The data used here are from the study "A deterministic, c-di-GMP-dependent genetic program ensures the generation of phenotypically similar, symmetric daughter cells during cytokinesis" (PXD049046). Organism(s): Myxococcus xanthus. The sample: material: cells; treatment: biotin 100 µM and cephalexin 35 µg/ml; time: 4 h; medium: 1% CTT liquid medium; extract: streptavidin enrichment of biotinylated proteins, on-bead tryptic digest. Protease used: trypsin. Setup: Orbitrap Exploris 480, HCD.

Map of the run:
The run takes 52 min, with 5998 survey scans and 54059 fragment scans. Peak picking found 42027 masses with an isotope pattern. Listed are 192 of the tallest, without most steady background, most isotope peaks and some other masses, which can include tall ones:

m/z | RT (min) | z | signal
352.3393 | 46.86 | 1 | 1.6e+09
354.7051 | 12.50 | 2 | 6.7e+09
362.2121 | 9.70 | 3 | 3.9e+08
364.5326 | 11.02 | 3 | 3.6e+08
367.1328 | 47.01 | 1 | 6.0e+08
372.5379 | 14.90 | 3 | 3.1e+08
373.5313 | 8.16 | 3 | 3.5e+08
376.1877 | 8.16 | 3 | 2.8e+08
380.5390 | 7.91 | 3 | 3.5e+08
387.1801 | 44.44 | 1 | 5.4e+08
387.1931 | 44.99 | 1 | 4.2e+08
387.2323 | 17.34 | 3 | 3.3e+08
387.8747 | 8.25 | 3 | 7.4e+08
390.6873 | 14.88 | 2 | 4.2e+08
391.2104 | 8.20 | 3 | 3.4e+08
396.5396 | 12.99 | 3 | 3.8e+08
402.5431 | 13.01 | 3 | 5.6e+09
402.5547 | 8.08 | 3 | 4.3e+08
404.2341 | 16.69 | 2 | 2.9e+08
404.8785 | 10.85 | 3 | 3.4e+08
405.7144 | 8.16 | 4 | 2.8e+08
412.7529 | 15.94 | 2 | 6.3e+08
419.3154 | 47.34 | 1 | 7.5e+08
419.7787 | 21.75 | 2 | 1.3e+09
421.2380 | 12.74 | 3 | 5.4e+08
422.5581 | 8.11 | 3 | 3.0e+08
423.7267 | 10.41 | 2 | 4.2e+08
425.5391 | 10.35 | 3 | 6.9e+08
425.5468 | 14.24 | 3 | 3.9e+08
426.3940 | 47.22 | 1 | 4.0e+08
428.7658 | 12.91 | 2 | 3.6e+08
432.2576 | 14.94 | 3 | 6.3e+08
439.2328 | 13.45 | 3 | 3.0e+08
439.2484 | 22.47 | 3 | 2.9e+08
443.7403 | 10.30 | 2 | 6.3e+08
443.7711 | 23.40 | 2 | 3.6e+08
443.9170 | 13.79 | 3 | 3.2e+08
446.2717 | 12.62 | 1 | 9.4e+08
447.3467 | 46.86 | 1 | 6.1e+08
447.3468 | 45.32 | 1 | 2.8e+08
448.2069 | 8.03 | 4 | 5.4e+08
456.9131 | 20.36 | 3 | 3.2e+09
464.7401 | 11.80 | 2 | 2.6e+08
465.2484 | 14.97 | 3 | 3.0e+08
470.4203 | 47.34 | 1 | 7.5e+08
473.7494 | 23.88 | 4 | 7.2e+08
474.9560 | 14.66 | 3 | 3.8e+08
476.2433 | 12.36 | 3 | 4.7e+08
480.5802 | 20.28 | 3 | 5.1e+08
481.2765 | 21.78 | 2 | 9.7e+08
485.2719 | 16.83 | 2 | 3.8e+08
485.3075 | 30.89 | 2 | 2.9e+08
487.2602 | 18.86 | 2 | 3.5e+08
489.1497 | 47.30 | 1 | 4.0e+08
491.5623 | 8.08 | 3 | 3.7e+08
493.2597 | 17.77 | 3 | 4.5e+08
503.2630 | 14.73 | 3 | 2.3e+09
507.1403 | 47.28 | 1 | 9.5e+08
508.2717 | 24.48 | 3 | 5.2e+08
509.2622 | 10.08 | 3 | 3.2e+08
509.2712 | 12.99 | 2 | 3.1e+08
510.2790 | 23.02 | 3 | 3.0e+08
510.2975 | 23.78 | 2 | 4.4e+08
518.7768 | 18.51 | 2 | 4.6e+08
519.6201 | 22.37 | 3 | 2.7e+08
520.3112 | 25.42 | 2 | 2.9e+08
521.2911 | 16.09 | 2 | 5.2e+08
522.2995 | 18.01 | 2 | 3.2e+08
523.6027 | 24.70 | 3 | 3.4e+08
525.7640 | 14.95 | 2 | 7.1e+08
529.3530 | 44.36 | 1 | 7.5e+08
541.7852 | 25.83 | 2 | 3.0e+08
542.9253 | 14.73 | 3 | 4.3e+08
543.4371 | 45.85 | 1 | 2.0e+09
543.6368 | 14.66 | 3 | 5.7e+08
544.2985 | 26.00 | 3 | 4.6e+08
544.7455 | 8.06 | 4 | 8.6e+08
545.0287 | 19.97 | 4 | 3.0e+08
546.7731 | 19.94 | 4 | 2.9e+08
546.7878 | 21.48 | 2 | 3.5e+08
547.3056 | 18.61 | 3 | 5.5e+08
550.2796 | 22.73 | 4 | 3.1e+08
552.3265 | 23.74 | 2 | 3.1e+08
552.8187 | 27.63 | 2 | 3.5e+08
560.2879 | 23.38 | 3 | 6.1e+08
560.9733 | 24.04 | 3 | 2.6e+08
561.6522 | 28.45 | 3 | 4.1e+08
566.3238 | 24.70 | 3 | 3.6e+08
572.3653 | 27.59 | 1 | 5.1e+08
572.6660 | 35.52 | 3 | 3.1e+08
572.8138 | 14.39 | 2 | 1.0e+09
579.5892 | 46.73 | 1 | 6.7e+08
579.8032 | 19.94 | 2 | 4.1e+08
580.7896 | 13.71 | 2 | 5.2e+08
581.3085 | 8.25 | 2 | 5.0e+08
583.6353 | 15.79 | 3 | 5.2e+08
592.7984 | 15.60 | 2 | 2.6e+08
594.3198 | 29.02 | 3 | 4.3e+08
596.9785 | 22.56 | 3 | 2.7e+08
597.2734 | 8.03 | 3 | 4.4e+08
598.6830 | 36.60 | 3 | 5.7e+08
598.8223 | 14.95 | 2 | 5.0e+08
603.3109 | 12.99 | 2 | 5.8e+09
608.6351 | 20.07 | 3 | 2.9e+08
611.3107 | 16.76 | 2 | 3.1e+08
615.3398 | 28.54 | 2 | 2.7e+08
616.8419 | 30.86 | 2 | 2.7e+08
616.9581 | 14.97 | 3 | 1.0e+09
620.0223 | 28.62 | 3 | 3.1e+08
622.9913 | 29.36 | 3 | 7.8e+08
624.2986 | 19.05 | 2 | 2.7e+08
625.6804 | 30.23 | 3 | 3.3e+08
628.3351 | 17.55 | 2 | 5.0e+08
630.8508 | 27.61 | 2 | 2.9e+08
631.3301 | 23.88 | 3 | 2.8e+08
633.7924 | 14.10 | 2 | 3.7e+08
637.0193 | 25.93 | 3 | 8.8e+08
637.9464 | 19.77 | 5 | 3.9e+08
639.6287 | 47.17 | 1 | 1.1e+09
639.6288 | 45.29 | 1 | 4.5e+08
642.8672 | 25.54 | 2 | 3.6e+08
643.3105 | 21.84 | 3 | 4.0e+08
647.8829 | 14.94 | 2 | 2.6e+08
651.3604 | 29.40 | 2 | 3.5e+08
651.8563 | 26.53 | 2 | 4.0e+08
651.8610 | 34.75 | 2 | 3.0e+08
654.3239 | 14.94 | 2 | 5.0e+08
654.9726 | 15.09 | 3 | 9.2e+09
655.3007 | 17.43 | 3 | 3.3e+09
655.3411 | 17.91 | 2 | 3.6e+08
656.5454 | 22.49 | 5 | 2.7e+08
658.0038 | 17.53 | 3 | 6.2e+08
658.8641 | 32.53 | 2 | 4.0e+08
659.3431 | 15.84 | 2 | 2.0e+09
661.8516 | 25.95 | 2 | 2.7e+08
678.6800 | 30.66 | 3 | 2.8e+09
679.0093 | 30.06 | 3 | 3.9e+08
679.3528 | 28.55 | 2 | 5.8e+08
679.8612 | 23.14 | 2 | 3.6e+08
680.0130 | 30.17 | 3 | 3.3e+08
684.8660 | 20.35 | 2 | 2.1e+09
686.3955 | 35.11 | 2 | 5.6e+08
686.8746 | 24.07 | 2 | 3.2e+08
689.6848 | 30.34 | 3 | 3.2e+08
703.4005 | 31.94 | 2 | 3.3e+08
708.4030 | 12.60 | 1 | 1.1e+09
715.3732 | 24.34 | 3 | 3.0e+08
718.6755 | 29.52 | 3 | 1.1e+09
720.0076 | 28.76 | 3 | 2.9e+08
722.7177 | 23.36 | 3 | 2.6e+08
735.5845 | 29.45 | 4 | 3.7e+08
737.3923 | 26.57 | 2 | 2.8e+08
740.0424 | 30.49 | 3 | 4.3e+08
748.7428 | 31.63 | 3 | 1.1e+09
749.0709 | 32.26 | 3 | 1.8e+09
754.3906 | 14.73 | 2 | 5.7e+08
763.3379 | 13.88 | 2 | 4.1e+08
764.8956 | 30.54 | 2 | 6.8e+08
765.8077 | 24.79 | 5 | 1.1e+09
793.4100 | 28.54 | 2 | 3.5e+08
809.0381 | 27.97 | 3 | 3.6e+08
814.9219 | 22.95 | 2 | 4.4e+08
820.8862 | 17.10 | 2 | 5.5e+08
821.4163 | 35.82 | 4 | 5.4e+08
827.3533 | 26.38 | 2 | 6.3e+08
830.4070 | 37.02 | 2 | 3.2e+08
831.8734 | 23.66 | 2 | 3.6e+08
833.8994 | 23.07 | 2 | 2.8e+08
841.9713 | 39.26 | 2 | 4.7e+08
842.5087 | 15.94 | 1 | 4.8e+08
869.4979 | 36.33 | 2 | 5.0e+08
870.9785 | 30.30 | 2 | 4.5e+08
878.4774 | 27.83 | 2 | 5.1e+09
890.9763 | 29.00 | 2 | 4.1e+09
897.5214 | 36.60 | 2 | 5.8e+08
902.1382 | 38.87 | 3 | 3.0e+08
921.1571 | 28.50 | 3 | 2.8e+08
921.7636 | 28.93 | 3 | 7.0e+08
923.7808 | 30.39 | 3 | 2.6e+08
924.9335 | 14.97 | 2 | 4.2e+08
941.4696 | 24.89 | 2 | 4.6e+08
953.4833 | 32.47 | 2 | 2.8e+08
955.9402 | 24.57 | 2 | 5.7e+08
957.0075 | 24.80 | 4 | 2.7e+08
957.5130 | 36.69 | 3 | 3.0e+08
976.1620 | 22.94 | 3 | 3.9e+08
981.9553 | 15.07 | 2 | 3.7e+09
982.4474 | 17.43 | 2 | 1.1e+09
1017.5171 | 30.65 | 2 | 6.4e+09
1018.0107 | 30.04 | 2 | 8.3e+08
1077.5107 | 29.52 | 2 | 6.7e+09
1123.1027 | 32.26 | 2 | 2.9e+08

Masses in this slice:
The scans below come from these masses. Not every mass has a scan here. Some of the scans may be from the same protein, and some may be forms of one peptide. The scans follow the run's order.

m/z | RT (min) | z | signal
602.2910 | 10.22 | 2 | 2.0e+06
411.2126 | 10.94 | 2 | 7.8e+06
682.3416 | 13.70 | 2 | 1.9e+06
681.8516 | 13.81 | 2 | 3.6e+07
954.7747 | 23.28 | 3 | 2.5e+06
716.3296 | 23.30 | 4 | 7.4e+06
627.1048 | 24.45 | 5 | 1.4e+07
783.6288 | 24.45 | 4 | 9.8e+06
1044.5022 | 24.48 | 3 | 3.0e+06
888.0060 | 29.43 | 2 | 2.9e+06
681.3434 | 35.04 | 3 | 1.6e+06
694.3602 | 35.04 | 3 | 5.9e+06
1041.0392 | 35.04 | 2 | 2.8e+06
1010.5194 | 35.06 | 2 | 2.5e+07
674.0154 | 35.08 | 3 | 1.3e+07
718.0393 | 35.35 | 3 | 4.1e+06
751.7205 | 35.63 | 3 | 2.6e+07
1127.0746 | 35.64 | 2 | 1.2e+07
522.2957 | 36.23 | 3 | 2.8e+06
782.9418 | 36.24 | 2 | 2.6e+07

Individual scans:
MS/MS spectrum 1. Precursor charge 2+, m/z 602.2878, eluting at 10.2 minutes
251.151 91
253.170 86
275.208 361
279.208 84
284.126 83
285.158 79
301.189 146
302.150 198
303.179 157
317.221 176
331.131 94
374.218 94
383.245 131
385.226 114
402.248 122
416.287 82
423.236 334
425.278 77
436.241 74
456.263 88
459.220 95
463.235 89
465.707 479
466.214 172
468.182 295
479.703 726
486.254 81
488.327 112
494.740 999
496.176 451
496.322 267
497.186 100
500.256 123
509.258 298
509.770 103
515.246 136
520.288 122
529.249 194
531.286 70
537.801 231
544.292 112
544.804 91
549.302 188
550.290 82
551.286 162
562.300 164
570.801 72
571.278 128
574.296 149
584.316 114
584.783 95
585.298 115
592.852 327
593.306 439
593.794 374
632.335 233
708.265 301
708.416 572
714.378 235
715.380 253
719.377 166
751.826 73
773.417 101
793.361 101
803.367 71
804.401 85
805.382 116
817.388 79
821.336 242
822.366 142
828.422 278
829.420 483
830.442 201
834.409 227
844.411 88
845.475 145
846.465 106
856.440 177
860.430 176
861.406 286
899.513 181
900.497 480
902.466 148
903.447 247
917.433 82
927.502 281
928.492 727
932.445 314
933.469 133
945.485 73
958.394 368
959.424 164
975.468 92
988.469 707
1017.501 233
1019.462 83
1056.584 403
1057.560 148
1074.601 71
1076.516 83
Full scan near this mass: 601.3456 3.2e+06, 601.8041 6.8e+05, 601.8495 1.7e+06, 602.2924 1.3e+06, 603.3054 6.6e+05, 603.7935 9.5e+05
Fragment assignments:
383.245	y3+
496.322	y4+
708.416	y6+
845.475	y7+
423.236	y7++
1017.501	y9+
509.258	y9++
496.176	b5+
708.265	b7+
821.336	b8+
958.394	b9+
479.703	b9++
529.249	b10++
828.422	y7-NH3+
500.256	y9-H2O++
468.182	a5+
562.300	internal PDIHV
Rank 1: GEGDHPDIHVK
Match confidence: 90%
From: succinate dehydrogenase (sdhA, Q1D6J1)

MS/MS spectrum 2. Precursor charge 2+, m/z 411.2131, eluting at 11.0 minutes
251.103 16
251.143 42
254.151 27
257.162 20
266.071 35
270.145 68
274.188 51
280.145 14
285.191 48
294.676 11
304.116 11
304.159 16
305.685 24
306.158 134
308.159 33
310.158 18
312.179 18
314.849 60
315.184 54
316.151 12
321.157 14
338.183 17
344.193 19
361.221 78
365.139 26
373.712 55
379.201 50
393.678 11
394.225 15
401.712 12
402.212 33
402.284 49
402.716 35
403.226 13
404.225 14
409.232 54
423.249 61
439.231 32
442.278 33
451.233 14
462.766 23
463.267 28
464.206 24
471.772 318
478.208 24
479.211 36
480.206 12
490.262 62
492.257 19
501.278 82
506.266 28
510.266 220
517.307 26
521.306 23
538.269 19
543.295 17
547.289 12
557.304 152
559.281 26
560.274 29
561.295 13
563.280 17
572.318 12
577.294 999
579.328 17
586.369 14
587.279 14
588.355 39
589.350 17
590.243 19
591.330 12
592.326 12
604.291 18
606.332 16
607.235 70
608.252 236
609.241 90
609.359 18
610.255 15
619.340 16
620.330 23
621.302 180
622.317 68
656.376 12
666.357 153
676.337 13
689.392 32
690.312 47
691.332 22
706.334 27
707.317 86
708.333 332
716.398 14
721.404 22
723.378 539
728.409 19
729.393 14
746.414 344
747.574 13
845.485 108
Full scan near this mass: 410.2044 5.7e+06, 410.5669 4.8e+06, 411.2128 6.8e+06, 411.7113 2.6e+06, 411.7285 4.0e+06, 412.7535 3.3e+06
Fragment assignments:
274.188	y2+
361.221	y3+
490.262	y4+
577.294	y5+
708.333	y6+
257.162	y2-NH3+
344.193	y3-NH3+
559.281	y5-H2O+
280.145	y5-H2O++
402.212	precursor-H2O++
304.116	internal SES
316.151	internal ESV
Rank 1: LMSESVR
Match confidence: 99%
From: succinate dehydrogenase (sdhA, Q1D6J1)
Probable co-eluting peptide: STVPVGTADKVR [z=3] - y3+ 402.284, y4+ 517.307, y6+ 689.392, y7+ 746.414, y8+ 845.485

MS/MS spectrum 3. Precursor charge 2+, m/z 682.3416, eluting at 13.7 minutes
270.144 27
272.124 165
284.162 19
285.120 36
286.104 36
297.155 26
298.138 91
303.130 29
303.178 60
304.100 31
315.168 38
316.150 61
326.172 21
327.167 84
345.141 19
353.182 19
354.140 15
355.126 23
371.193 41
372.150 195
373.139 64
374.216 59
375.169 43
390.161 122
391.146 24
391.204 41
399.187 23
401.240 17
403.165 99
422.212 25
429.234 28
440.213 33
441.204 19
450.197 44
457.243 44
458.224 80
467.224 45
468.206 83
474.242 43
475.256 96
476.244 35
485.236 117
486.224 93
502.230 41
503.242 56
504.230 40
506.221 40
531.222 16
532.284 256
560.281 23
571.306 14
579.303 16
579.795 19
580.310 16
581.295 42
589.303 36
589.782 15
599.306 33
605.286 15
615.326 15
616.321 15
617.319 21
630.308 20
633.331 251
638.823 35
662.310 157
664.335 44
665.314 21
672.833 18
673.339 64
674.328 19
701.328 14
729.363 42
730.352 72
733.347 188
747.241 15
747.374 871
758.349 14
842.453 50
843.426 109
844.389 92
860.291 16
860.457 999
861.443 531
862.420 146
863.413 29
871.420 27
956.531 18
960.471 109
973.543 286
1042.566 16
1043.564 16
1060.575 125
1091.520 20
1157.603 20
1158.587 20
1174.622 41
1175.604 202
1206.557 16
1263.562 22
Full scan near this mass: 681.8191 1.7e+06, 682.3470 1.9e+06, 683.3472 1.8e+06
Fragment assignments:
303.178	y3+
374.216	y4+
532.284	y6+
633.331	y7+
747.374	y8+
860.457	y9+
973.543	y10+
1060.575	y11+
1175.604	y12+
638.823	y13++
391.146	b4+
504.230	b5+
617.319	b6+
615.326	y7-H2O+
729.363	y8-H2O+
730.352	y8-NH3+
842.453	y9-H2O+
843.426	y9-NH3+
1042.566	y11-H2O+
579.303	y12-H2O++
579.795	y12-NH3++
630.308	y13-NH3++
286.104	b3-H2O+
373.139	b4-H2O+
486.224	b5-H2O+
599.306	b6-H2O+
871.420	b9-H2O+
673.339	precursor-H2O++
298.138	internal N[Deamidated]SI-H2O
316.150	internal N[Deamidated]SI
429.234	internal N[Deamidated]SII
1043.564	y11-H2O+ 13C
Rank 1: STN[Deamidated]SIINTGTAAGR
Match confidence: 70%
Next best: STNSIINTGTAAGR isolated at M+1 30%
The 1 Da shift has two readings: isotope or deamidation.
From: succinate dehydrogenase (sdhA, Q1D6J1)

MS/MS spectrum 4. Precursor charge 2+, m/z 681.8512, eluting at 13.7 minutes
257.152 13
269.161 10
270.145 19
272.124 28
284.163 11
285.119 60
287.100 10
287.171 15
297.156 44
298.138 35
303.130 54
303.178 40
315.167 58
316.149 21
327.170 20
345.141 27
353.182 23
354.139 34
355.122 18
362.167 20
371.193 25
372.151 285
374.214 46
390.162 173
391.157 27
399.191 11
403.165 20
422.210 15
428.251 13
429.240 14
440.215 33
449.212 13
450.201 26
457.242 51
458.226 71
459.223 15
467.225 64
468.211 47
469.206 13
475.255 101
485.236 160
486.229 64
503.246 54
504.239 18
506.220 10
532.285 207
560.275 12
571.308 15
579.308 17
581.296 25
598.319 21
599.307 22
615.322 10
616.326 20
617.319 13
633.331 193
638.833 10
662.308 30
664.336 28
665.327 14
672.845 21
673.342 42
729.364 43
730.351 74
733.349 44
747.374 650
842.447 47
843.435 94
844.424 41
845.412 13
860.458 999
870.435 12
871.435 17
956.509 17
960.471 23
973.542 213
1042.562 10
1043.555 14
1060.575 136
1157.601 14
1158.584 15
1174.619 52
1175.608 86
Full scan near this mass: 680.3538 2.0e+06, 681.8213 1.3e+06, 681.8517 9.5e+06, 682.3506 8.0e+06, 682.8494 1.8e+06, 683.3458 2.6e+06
Fragment assignments:
303.178	y3+
374.214	y4+
532.285	y6+
633.331	y7+
747.374	y8+
860.458	y9+
973.542	y10+
1060.575	y11+
1174.619	y12+
303.130	b3+
390.162	b4+
503.246	b5+
616.326	b6+
615.322	y7-H2O+
729.364	y8-H2O+
730.351	y8-NH3+
842.447	y9-H2O+
843.435	y9-NH3+
956.509	y10-NH3+
1042.562	y11-H2O+
1043.555	y11-NH3+
1157.601	y12-NH3+
285.119	b3-H2O+
372.151	b4-H2O+
485.236	b5-H2O+
598.319	b6-H2O+
599.307	b6-NH3+
870.435	b9-H2O+
362.167	a4+
475.255	a5+
672.845	precursor-H2O++
673.342	precursor-NH3++
297.156	internal NSI-H2O
315.167	internal NSI
428.251	internal NSII
Rank 1: STNSIINTGTAAGR
Match confidence: 99%
From: succinate dehydrogenase (sdhA, Q1D6J1)
Probable co-eluting peptide: VGDMVQAGVDSER [z=2] - b3+ 272.124, b4+ 403.165, y4+ 506.220, y6+ 662.308, y7+ 733.349, y9+ 960.471

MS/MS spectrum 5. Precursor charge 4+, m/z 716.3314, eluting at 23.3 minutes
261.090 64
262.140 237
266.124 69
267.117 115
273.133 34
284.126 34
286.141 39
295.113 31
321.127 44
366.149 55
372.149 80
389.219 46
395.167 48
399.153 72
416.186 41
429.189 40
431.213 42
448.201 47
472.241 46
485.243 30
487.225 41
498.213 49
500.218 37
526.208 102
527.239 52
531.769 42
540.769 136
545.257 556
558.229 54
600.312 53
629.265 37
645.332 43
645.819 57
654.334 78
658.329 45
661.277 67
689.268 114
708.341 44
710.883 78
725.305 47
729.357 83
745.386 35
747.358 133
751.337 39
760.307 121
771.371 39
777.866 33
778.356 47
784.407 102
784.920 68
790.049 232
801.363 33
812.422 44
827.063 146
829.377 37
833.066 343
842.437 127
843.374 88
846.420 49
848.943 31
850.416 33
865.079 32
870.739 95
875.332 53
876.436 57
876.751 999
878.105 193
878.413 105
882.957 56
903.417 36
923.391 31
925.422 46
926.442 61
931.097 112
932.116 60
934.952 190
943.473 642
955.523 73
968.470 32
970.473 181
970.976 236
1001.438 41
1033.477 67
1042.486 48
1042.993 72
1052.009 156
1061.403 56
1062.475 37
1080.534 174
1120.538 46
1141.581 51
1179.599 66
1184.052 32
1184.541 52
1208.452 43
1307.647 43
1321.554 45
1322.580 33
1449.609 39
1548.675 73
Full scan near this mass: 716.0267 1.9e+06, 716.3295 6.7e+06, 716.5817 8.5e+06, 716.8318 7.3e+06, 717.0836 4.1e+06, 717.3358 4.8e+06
Fragment assignments:
262.140	y2+
448.201	y4+
545.257	y5+
273.133	y5++
658.329	y6+
745.386	y7+
846.420	y8+
943.473	y9+
472.241	y9++
1080.534	y10+
540.769	y10++
1179.599	y11+
1307.647	y12+
654.334	y12++
710.883	y13++
784.407	y14++
848.943	y15++
934.952	y17++
970.473	y18++
1052.009	y19++
1120.538	y20++
747.358	y20+++
790.049	y22+++
833.066	y23+++
876.751	y24+++
931.097	y25+++
366.149	b3+
760.307	b7+
527.239	y5-H2O+
926.442	y9-NH3+
531.769	y10-H2O++
645.332	y12-H2O++
645.819	y12-NH3++
1042.993	y19-H2O++
261.090	internal ME
266.124	internal GAH
267.117	internal YM-CO
284.126	internal PGE
286.141	internal PTS
295.113	internal YM
389.219	internal FIQ
395.167	internal EGAH
399.153	internal PGED
429.189	internal GAHY
970.976	y18++ 13C
Rank 1: AYMEGAHYAN[Deamidated]GEFIQVHPTSIPGEDK
Match confidence: 98%
From: succinate dehydrogenase (sdhA, Q1D6J1)

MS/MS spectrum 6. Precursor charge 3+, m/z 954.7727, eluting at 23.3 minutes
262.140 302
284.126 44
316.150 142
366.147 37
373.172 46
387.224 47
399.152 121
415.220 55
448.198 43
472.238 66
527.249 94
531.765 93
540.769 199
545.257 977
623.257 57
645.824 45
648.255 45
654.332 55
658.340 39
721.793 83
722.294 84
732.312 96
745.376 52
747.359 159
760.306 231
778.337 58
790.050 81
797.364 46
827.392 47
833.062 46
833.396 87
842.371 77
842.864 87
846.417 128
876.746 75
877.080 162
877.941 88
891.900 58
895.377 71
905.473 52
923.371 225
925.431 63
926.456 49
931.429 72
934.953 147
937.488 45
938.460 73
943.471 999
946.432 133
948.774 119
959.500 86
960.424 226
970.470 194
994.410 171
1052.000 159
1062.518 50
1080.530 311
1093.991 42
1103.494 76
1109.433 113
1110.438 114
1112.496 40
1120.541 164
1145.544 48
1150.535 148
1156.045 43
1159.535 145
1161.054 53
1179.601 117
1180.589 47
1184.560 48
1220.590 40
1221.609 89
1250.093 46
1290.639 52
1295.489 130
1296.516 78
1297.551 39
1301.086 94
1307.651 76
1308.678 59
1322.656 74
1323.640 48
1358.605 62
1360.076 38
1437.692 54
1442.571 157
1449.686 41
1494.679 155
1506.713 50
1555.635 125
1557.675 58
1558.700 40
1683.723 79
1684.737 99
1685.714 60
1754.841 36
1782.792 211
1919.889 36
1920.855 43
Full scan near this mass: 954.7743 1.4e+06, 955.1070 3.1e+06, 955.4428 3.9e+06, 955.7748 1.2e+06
Same neutral mass as scan 5, in a different charge state and at about the same time. Shared peaks include that scan's y11+, y12+, y12++, y17++, y18++, y19++, y20++ and y23+++.
Fragment assignments:
262.140	y2+
448.198	y4+
545.257	y5+
658.340	y6+
745.376	y7+
846.417	y8+
943.471	y9+
472.238	y9++
1080.530	y10+
540.769	y10++
1179.601	y11+
1307.651	y12+
654.332	y12++
934.953	y17++
970.470	y18++
1052.000	y19++
1120.541	y20++
1156.045	y21++
1184.560	y22++
833.062	y23+++
366.147	b3+
623.257	b6+
760.306	b7+
923.371	b8+
994.410	b9+
1109.433	b10+
1295.489	b12+
648.255	b12++
1442.571	b13+
721.793	b13++
1555.635	b14+
778.337	b14++
1683.723	b15+
842.371	b15++
1782.792	b16+
891.900	b16++
960.424	b17++
1159.535	b21++
1301.086	b24++
1358.605	b25++
373.172	y3-H2O+
527.249	y5-H2O+
926.456	y9-NH3+
1062.518	y10-H2O+
531.765	y10-H2O++
1290.639	y12-NH3+
645.824	y12-NH3++
1093.991	b20-H2O++
1150.535	b21-H2O++
732.312	a7+
895.377	a8+
948.774	precursor-H2O+++
284.126	internal PGE
399.152	internal PGED
722.294	b13++ 13C
833.396	y23+++ 13C
1110.438	b10+ 13C
1684.737	b15+ 13C
Rank 1: AYMEGAHYAN[Deamidated]GEFIQVHPTSIPGEDK
Match confidence: 98%
From: succinate dehydrogenase (sdhA, Q1D6J1)

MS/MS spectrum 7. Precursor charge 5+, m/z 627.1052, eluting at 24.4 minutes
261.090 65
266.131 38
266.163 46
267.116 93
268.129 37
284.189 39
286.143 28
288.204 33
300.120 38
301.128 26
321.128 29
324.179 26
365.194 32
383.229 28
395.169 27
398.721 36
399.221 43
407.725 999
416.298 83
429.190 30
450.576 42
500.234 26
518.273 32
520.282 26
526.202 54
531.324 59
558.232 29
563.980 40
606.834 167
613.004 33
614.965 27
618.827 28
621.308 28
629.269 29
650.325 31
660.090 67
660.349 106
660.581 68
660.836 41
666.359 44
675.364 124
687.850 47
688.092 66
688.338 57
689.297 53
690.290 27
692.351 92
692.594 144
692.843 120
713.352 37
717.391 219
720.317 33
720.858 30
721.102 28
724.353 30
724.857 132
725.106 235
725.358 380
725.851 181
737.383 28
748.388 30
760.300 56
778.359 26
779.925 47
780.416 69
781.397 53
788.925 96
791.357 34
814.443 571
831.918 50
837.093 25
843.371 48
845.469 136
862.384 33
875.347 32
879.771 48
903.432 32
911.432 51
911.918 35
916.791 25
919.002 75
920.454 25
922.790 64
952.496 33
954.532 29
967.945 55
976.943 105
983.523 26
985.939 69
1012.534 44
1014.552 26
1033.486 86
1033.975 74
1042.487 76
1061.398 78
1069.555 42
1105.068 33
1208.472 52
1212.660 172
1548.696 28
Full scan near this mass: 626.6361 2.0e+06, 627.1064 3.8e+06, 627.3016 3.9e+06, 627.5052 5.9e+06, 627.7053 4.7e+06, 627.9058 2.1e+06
Relative to scan 5, the neutral mass is about 269.19 Da heavier. Shared peaks include that scan's b7+. Shifted by that mass, divided by the ion's charge: scan 5's y2+ to 531.324 (y4+ here), y4+ to 717.391 (y6+ here), y5+ to 814.443 (y7+ here), y5++ to 407.725 (y7++ here), y9+ to 1212.660 (y11+ here).
Fragment assignments:
288.204	y2+
416.298	y3+
531.324	y4+
266.163	y4++
717.391	y6+
814.443	y7+
407.725	y7++
1014.552	y9+
1212.660	y11+
606.834	y11++
675.364	y12++
450.576	y12+++
788.925	y14++
845.469	y15++
563.980	y15+++
919.002	y16++
613.004	y16+++
983.523	y17++
1069.555	y19++
1105.068	y20++
837.093	y22+++
879.771	y24+++
922.790	y25+++
760.300	b7+
398.721	y7-H2O++
666.359	y12-H2O++
779.925	y14-H2O++
780.416	y14-NH3++
261.090	internal ME
301.128	internal HY
365.194	internal QVH
395.169	internal EGAH
399.221	internal PTSI
429.190	internal GAHY
Rank 1: AYMEGAHYAN[Deamidated]GEFIQVHPTSIPGEDKLR
Match confidence: 85%
From: succinate dehydrogenase (sdhA, Q1D6J1)

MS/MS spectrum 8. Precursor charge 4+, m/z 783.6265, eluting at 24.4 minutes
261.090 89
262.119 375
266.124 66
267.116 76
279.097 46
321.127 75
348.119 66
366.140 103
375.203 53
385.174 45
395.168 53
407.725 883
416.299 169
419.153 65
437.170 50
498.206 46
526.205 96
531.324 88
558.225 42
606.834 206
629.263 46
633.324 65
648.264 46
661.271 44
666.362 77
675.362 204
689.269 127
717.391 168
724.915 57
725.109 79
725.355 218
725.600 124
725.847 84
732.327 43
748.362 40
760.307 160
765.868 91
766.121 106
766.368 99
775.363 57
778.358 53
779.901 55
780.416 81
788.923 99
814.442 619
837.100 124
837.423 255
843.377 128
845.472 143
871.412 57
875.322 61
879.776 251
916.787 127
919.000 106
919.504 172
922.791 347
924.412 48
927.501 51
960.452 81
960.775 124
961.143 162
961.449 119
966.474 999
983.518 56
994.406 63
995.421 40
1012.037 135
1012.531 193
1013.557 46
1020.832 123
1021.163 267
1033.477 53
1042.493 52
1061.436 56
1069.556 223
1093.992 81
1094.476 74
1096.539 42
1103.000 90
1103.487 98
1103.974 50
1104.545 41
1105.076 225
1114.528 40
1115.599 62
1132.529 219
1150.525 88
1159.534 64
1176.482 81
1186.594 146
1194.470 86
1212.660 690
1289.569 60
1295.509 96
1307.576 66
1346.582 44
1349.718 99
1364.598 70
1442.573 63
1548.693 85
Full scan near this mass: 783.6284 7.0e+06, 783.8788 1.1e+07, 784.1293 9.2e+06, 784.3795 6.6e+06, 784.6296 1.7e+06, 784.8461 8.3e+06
Same neutral mass as scan 7, in a different charge state and at about the same time. Recurring here: scan 7's y15++, y16++, y17++, y19++, y20++, y22+++, y24+++ and y25+++.
Fragment assignments:
416.299	y3+
531.324	y4+
717.391	y6+
814.442	y7+
407.725	y7++
1115.599	y10+
1212.660	y11+
606.834	y11++
1349.718	y12+
675.362	y12++
788.923	y14++
845.472	y15++
919.000	y16++
983.518	y17++
1012.037	y18++
1069.556	y19++
1105.076	y20++
1186.594	y21++
837.100	y22+++
879.776	y24+++
922.791	y25+++
966.474	y26+++
725.109	y26++++
1020.832	y27+++
765.868	y27++++
760.307	b7+
994.406	b9+
1295.509	b12+
648.264	b12++
1442.573	b13+
1103.000	b20++
1159.534	b21++
666.362	y12-H2O++
780.416	y14-NH3++
1096.539	y20-NH3++
1093.992	b20-H2O++
1094.476	b20-NH3++
1150.525	b21-H2O++
261.090	internal ME
266.124	internal GAH
395.168	internal EGAH
725.355	y26++++ 13C
725.600	y26++++ 13C2
725.847	y26++++ 13C3
766.121	y27++++ 13C
766.368	y27++++ 13C2
919.504	y16++ 13C
1012.531	y18++ 13C
1021.163	y27+++ 13C
Rank 1: AYMEGAHYAN[Deamidated]GEFIQVHPTSIPGEDKLR
Match confidence: 95%
From: succinate dehydrogenase (sdhA, Q1D6J1)

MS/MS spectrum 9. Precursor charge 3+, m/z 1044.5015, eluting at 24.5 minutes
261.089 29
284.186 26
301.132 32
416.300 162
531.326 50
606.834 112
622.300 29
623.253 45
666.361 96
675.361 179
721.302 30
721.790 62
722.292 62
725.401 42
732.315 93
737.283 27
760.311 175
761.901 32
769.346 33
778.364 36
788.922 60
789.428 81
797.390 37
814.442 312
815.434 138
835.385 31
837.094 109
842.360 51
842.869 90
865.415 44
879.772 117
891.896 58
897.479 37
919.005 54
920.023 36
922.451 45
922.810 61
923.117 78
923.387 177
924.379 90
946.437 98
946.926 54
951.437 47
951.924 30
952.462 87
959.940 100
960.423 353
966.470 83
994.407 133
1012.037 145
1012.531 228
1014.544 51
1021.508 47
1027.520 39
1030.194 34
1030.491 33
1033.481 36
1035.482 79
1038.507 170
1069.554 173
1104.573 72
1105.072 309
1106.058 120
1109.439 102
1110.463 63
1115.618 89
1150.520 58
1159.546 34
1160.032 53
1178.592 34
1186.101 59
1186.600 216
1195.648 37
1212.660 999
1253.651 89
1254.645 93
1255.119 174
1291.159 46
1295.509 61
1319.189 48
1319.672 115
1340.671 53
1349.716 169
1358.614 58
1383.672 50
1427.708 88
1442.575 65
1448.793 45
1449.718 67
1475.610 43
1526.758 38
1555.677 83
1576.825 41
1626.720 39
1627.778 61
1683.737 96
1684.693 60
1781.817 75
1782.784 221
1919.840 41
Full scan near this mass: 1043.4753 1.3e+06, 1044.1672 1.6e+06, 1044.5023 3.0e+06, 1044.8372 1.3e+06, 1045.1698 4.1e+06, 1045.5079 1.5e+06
Same neutral mass as scan 8, at another charge and at about the same time. The peaks in common include that scan's y12++, y14++, y16++, y18++, y19++, y20++, y21++ and y26+++.
Fragment assignments:
416.300	y3+
531.326	y4+
814.442	y7+
1115.618	y10+
1212.660	y11+
606.834	y11++
1349.716	y12+
675.361	y12++
1448.793	y13+
1576.825	y14+
788.922	y14++
919.005	y16++
1012.037	y18++
1069.554	y19++
1105.072	y20++
1186.600	y21++
1255.119	y22++
1383.672	y25++
966.470	y26+++
623.253	b6+
760.311	b7+
923.387	b8+
994.407	b9+
1109.439	b10+
1295.509	b12+
1442.575	b13+
721.790	b13++
1555.677	b14+
1683.737	b15+
842.360	b15++
1782.784	b16+
891.896	b16++
1919.840	b17+
960.423	b17++
1159.546	b21++
1358.614	b25++
1195.648	y11-NH3+
666.361	y12-H2O++
951.924	b17-NH3++
1150.520	b21-H2O++
732.315	a7+
1038.507	precursor-H2O+++
261.089	internal ME
301.132	internal HY
722.292	b13++ 13C
789.428	y14++ 13C
842.869	b15++ 13C
1012.531	y18++ 13C
Rank 1: AYMEGAHYAN[Deamidated]GEFIQVHPTSIPGEDKLR
Match confidence: 99%
From: succinate dehydrogenase (sdhA, Q1D6J1)

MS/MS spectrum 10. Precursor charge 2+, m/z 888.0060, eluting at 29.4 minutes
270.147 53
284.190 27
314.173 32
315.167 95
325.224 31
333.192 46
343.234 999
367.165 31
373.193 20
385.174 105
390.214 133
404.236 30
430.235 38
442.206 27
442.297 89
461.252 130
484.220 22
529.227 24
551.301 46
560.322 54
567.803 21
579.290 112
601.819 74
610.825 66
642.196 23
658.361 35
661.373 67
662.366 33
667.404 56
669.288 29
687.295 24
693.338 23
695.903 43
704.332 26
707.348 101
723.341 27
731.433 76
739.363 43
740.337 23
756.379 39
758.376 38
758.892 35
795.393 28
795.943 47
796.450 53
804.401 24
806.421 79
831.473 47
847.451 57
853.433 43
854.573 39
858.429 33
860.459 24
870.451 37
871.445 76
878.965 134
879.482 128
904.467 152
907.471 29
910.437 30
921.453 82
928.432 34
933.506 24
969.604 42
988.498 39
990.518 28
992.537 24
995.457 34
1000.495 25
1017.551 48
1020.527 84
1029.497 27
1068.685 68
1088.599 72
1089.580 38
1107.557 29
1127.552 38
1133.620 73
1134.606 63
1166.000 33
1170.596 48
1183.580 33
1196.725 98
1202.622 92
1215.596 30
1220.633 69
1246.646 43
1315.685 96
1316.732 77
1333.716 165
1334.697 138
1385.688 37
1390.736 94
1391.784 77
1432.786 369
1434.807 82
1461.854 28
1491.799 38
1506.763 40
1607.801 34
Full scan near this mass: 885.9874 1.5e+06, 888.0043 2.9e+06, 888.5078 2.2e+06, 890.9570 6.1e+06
Fragment assignments:
343.234	y3+
442.297	y4+
854.573	y8+
969.604	y9+
1068.685	y10+
1196.725	y11+
667.404	y12++
695.903	y13++
1461.854	y14+
731.433	y14++
795.943	y15++
831.473	y16++
314.173	b3+
579.290	b6+
707.348	b7+
806.421	b8+
921.453	b9+
1020.527	b10+
1220.633	b12+
610.825	b12++
1333.716	b13+
1432.786	b14+
325.224	y3-H2O+
1316.732	y12-NH3+
1202.622	b12-H2O+
601.819	b12-H2O++
1315.685	b13-H2O+
658.361	b13-H2O++
879.482	precursor-NH3++
796.450	y15++ 13C
Rank 1: LAEAGHQVDVLSLVPVK
Match confidence: 99%
From: succinate dehydrogenase (sdhA, Q1D6J1)

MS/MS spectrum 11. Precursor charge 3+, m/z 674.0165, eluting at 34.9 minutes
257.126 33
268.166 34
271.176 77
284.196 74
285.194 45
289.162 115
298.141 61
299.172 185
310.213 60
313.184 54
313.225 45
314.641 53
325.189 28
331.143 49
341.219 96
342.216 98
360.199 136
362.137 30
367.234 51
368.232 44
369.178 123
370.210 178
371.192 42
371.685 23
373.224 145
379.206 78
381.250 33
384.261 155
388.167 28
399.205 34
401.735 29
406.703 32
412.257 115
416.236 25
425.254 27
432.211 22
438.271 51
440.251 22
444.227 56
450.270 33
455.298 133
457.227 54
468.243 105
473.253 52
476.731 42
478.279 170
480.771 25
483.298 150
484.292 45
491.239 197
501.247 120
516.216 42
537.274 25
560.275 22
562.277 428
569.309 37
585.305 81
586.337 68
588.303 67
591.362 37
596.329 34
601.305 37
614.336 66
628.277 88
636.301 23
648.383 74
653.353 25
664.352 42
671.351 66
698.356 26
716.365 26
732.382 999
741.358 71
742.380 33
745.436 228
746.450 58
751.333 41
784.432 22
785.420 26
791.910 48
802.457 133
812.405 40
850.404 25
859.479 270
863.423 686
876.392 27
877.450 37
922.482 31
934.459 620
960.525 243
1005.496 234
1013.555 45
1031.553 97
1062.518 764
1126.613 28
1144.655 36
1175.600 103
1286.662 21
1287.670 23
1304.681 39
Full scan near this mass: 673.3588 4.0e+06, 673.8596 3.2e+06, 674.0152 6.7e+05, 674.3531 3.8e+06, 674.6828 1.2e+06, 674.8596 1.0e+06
Fragment assignments:
379.206	y3+
478.279	y4+
591.362	y5+
648.383	y6+
745.436	y7+
373.224	y7++
802.457	y8+
401.735	y8++
859.479	y9+
960.525	y10+
480.771	y10++
1031.553	y11+
1144.655	y12+
1304.681	y13+
716.365	b7+
876.392	b8+
785.420	y8-NH3+
1013.555	y11-H2O+
1286.662	y13-H2O+
1287.670	y13-NH3+
877.450	y18-H2O++
399.205	b4-H2O+
698.356	b7-H2O+
Rank 1: TFPAEAVC[Carbamidomethyl]LATGGPGIVFGR
Match confidence: 99%
From: succinate dehydrogenase (sdhA, Q1D6J1)

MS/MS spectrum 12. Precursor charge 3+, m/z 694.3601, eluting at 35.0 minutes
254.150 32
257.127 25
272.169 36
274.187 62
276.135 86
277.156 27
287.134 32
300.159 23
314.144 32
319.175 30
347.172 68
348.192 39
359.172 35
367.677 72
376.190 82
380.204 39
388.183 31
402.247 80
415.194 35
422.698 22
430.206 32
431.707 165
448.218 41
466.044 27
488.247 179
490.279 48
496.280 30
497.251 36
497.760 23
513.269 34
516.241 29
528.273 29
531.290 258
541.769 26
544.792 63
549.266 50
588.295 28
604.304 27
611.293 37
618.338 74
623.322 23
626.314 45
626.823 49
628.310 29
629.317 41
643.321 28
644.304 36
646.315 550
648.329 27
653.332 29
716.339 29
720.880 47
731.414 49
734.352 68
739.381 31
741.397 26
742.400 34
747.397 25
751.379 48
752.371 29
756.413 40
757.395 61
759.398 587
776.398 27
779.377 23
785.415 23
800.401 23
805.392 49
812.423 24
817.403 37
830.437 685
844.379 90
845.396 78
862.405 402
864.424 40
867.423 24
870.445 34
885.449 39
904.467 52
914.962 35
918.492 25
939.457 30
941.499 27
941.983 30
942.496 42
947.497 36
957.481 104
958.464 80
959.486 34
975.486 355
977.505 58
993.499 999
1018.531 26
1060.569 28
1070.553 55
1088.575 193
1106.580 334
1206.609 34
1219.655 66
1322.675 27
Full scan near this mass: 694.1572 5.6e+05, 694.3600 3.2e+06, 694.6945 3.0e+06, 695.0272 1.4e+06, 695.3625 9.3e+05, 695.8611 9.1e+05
Fragment assignments:
274.187	y2+
402.247	y3+
531.290	y4+
646.315	y5+
759.398	y6+
380.204	y6++
830.437	y7+
993.499	y8+
497.251	y8++
1106.580	y9+
1219.655	y10+
276.135	b3+
347.172	b4+
448.218	b5+
549.266	b6+
734.352	b8+
862.405	b9+
975.486	b10+
1088.575	b11+
1322.675	b13+
628.310	y5-H2O+
741.397	y6-H2O+
812.423	y7-H2O+
488.247	y8-H2O++
544.792	y9-H2O++
430.206	b5-H2O+
716.339	b8-H2O+
957.481	b10-H2O+
958.464	b10-NH3+
1070.553	b11-H2O+
319.175	a4+
947.497	a10+
277.156	internal LY
287.134	internal TGQ
314.144	internal GQQ
348.192	internal LYA
388.183	internal TTGQ
415.194	internal TGQQ
Rank 1: FAGATTGQQLLYALDEQVR
Match confidence: 99%
From: succinate dehydrogenase (sdhA, Q1D6J1)

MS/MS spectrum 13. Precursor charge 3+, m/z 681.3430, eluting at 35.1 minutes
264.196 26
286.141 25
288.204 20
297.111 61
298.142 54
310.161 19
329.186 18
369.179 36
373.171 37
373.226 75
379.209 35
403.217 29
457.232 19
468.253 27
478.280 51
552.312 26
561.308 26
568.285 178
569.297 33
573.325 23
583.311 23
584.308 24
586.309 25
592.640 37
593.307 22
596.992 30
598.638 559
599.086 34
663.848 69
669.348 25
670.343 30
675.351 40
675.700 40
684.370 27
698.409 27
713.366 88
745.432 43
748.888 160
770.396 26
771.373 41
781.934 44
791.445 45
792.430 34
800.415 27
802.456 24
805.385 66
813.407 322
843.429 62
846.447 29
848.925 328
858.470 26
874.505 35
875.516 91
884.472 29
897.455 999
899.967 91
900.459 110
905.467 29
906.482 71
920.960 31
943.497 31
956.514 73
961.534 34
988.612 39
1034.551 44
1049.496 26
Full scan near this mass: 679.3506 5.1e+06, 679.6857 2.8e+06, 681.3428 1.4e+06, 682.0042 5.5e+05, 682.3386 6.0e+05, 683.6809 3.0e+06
Fragment assignments: none
Rank 1: not identified

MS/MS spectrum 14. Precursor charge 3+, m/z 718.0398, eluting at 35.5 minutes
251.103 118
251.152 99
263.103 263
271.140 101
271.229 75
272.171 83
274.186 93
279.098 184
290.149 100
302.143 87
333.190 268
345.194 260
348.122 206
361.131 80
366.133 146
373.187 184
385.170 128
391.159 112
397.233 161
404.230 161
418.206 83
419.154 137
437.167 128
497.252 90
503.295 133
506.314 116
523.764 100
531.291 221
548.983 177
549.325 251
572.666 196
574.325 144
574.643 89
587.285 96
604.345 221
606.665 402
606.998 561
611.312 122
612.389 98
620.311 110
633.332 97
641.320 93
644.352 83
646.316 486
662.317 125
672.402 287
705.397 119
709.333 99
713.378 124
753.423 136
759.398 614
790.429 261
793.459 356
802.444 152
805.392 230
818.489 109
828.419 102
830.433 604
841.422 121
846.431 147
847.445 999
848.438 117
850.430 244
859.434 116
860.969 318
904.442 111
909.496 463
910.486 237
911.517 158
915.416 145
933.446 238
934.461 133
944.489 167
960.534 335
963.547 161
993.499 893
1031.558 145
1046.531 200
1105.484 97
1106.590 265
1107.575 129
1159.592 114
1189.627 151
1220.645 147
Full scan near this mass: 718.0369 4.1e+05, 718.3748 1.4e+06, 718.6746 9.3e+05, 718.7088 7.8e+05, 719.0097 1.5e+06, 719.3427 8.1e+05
Against scan 12, this peptide measures about 71.04 Da heavier. Shared peaks include scan 12's y2+, y4+, y5+, y6+, y7+, y8+, y8++ and y9+. Moved by the same mass: that scan's b4+ to 418.206 (b5+ here), b6+ to 620.311 (b7+ here), b8+ to 805.392 (b9+ here), b9+ to 933.446 (b10+ here), b10+ to 1046.531 (b11+ here).
Fragment assignments:
274.186	y2+
531.291	y4+
646.316	y5+
759.398	y6+
830.433	y7+
993.499	y8+
497.252	y8++
1106.590	y9+
290.149	b3+
418.206	b5+
620.311	b7+
805.392	b9+
933.446	b10+
1046.531	b11+
1159.592	b12+
859.434	y15-NH3++
915.416	b10-H2O+
Rank 1: AFAGATTGQQLLYALDEQVR
Match confidence: 99%
From: succinate dehydrogenase (sdhA, Q1D6J1)

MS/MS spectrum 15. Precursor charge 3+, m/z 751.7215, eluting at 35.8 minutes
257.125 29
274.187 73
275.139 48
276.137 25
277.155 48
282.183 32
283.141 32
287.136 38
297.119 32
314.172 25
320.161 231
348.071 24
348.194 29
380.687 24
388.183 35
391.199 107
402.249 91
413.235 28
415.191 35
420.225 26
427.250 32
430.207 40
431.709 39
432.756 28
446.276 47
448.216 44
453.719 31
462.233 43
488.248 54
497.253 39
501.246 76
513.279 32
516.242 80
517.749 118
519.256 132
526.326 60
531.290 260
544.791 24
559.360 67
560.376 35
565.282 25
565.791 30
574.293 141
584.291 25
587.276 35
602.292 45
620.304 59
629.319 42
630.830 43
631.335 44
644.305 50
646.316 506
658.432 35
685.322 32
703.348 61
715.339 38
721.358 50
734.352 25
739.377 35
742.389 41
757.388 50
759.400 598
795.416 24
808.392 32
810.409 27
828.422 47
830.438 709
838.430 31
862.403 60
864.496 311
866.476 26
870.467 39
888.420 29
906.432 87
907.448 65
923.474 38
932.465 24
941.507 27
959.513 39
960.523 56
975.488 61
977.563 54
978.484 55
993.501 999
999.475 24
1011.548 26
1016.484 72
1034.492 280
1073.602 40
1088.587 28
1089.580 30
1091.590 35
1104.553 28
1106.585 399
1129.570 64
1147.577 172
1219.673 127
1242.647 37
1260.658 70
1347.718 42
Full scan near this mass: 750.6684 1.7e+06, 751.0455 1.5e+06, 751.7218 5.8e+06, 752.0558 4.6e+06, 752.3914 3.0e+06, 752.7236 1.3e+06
Relative to scan 14, this peptide measures about 101.05 Da heavier. Shared peaks include that scan's y2+, y4+, y5+, y6+, y7+, y8+, y8++ and y9+. Shifted by that mass: scan 14's b3+ to 391.199 (b4+ here), b5+ to 519.256 (b6+ here), b7+ to 721.358 (b8+ here), b9+ to 906.432 (b10+ here), b10+ to 1034.492 (b11+ here).
Fragment assignments:
274.187	y2+
402.249	y3+
531.290	y4+
646.316	y5+
759.400	y6+
830.438	y7+
993.501	y8+
497.253	y8++
1106.585	y9+
1219.673	y10+
1347.718	y11+
320.161	b3+
391.199	b4+
448.216	b5+
519.256	b6+
620.304	b7+
721.358	b8+
906.432	b10+
1034.492	b11+
1147.577	b12+
1260.658	b13+
513.279	y4-H2O+
975.488	y8-H2O+
488.248	y8-H2O++
544.791	y9-H2O++
923.474	y17-NH3++
430.207	b5-H2O+
501.246	b6-H2O+
602.292	b7-H2O+
703.348	b8-H2O+
888.420	b10-H2O+
1016.484	b11-H2O+
1129.570	b12-H2O+
1242.647	b13-H2O+
420.225	a5+
257.125	internal QQ
276.137	internal FAG
277.155	internal LY
287.136	internal TGQ
348.194	internal LYA
388.183	internal TTGQ
415.191	internal TGQQ
Rank 1: TAFAGATTGQQLLYALDEQVR
Match confidence: 99%
From: succinate dehydrogenase (sdhA, Q1D6J1)

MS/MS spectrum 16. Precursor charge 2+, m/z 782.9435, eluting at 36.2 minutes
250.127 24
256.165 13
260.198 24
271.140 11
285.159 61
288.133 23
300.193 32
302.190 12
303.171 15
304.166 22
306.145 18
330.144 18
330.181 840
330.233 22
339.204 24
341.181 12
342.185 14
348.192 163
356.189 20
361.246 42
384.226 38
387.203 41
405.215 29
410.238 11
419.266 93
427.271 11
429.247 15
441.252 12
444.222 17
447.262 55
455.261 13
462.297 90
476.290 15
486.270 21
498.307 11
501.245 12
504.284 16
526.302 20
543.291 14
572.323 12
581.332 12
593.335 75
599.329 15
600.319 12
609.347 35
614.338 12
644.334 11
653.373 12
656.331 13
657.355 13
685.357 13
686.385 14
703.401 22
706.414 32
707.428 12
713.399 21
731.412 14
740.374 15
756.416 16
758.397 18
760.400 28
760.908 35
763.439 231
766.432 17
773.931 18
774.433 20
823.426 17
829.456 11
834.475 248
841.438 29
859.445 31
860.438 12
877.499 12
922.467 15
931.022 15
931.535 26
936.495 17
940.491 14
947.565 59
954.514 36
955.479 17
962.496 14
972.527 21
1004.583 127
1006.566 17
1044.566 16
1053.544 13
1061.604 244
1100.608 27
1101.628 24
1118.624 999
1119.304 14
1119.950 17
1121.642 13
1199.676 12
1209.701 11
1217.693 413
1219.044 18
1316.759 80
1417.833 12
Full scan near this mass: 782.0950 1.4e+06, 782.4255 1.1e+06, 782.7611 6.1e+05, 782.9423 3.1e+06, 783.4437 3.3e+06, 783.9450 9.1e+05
Fragment assignments:
260.198	y2+
361.246	y3+
462.297	y4+
593.335	y5+
706.414	y6+
763.439	y7+
834.475	y8+
947.565	y9+
1004.583	y10+
1061.604	y11+
1118.624	y12+
1217.693	y13+
609.347	y13++
1316.759	y14+
1417.833	y15+
348.192	b3+
447.262	b4+
504.284	b5+
731.412	b8+
1044.566	y11-NH3+
1100.608	y12-H2O+
1199.676	y13-H2O+
330.181	b3-H2O+
429.247	b4-H2O+
486.270	b5-H2O+
543.291	b6-H2O+
600.319	b7-H2O+
713.399	b8-H2O+
419.266	a4+
476.290	a5+
773.931	precursor-H2O++
774.433	precursor-NH3++
256.165	internal VVG
271.140	internal VGGG
285.159	internal GGGL
300.193	internal TVV
Rank 1: FTVVGGGLAGLMTTIK
Match confidence: 99%
From: succinate dehydrogenase (sdhA, Q1D6J1)

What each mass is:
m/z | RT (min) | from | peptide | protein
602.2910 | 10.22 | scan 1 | GEGDHPDIHVK | sdhA
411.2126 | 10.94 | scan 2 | LMSESVR | sdhA
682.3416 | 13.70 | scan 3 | STN[Deamidated]SIINTGTAAGR (uncertain) | sdhA
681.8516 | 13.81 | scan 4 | STNSIINTGTAAGR | sdhA
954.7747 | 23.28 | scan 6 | AYMEGAHYAN[Deamidated]GEFIQVHPTSIPGEDK | sdhA
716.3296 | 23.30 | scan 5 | AYMEGAHYAN[Deamidated]GEFIQVHPTSIPGEDK | sdhA
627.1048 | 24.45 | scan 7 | AYMEGAHYAN[Deamidated]GEFIQVHPTSIPGEDKLR | sdhA
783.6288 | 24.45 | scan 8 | AYMEGAHYAN[Deamidated]GEFIQVHPTSIPGEDKLR | sdhA
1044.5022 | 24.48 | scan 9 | AYMEGAHYAN[Deamidated]GEFIQVHPTSIPGEDKLR | sdhA
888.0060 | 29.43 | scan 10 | LAEAGHQVDVLSLVPVK | sdhA
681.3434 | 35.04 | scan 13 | no label | -
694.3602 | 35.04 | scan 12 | FAGATTGQQLLYALDEQVR | sdhA
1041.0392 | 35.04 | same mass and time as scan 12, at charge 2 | FAGATTGQQLLYALDEQVR | sdhA
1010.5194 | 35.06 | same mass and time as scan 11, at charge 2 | TFPAEAVC[Carbamidomethyl]LATGGPGIVFGR | sdhA
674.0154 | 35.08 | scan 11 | TFPAEAVC[Carbamidomethyl]LATGGPGIVFGR | sdhA
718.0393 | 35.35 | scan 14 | AFAGATTGQQLLYALDEQVR | sdhA
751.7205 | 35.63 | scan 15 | TAFAGATTGQQLLYALDEQVR | sdhA
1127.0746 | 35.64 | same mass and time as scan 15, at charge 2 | TAFAGATTGQQLLYALDEQVR | sdhA
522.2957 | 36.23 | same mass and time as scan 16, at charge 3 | FTVVGGGLAGLMTTIK | sdhA
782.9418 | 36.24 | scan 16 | FTVVGGGLAGLMTTIK | sdhA

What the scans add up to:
- Scans 1, 2, 3, 4, 5, 6, 7, 8, 9, 10, 11, 12, 14, 15 and 16: 11 peptides of succinate dehydrogenase (sdhA, Q1D6J1). These scans cover residues 8-40, 59-69, 126-146 and 188-256 of its 626 residues.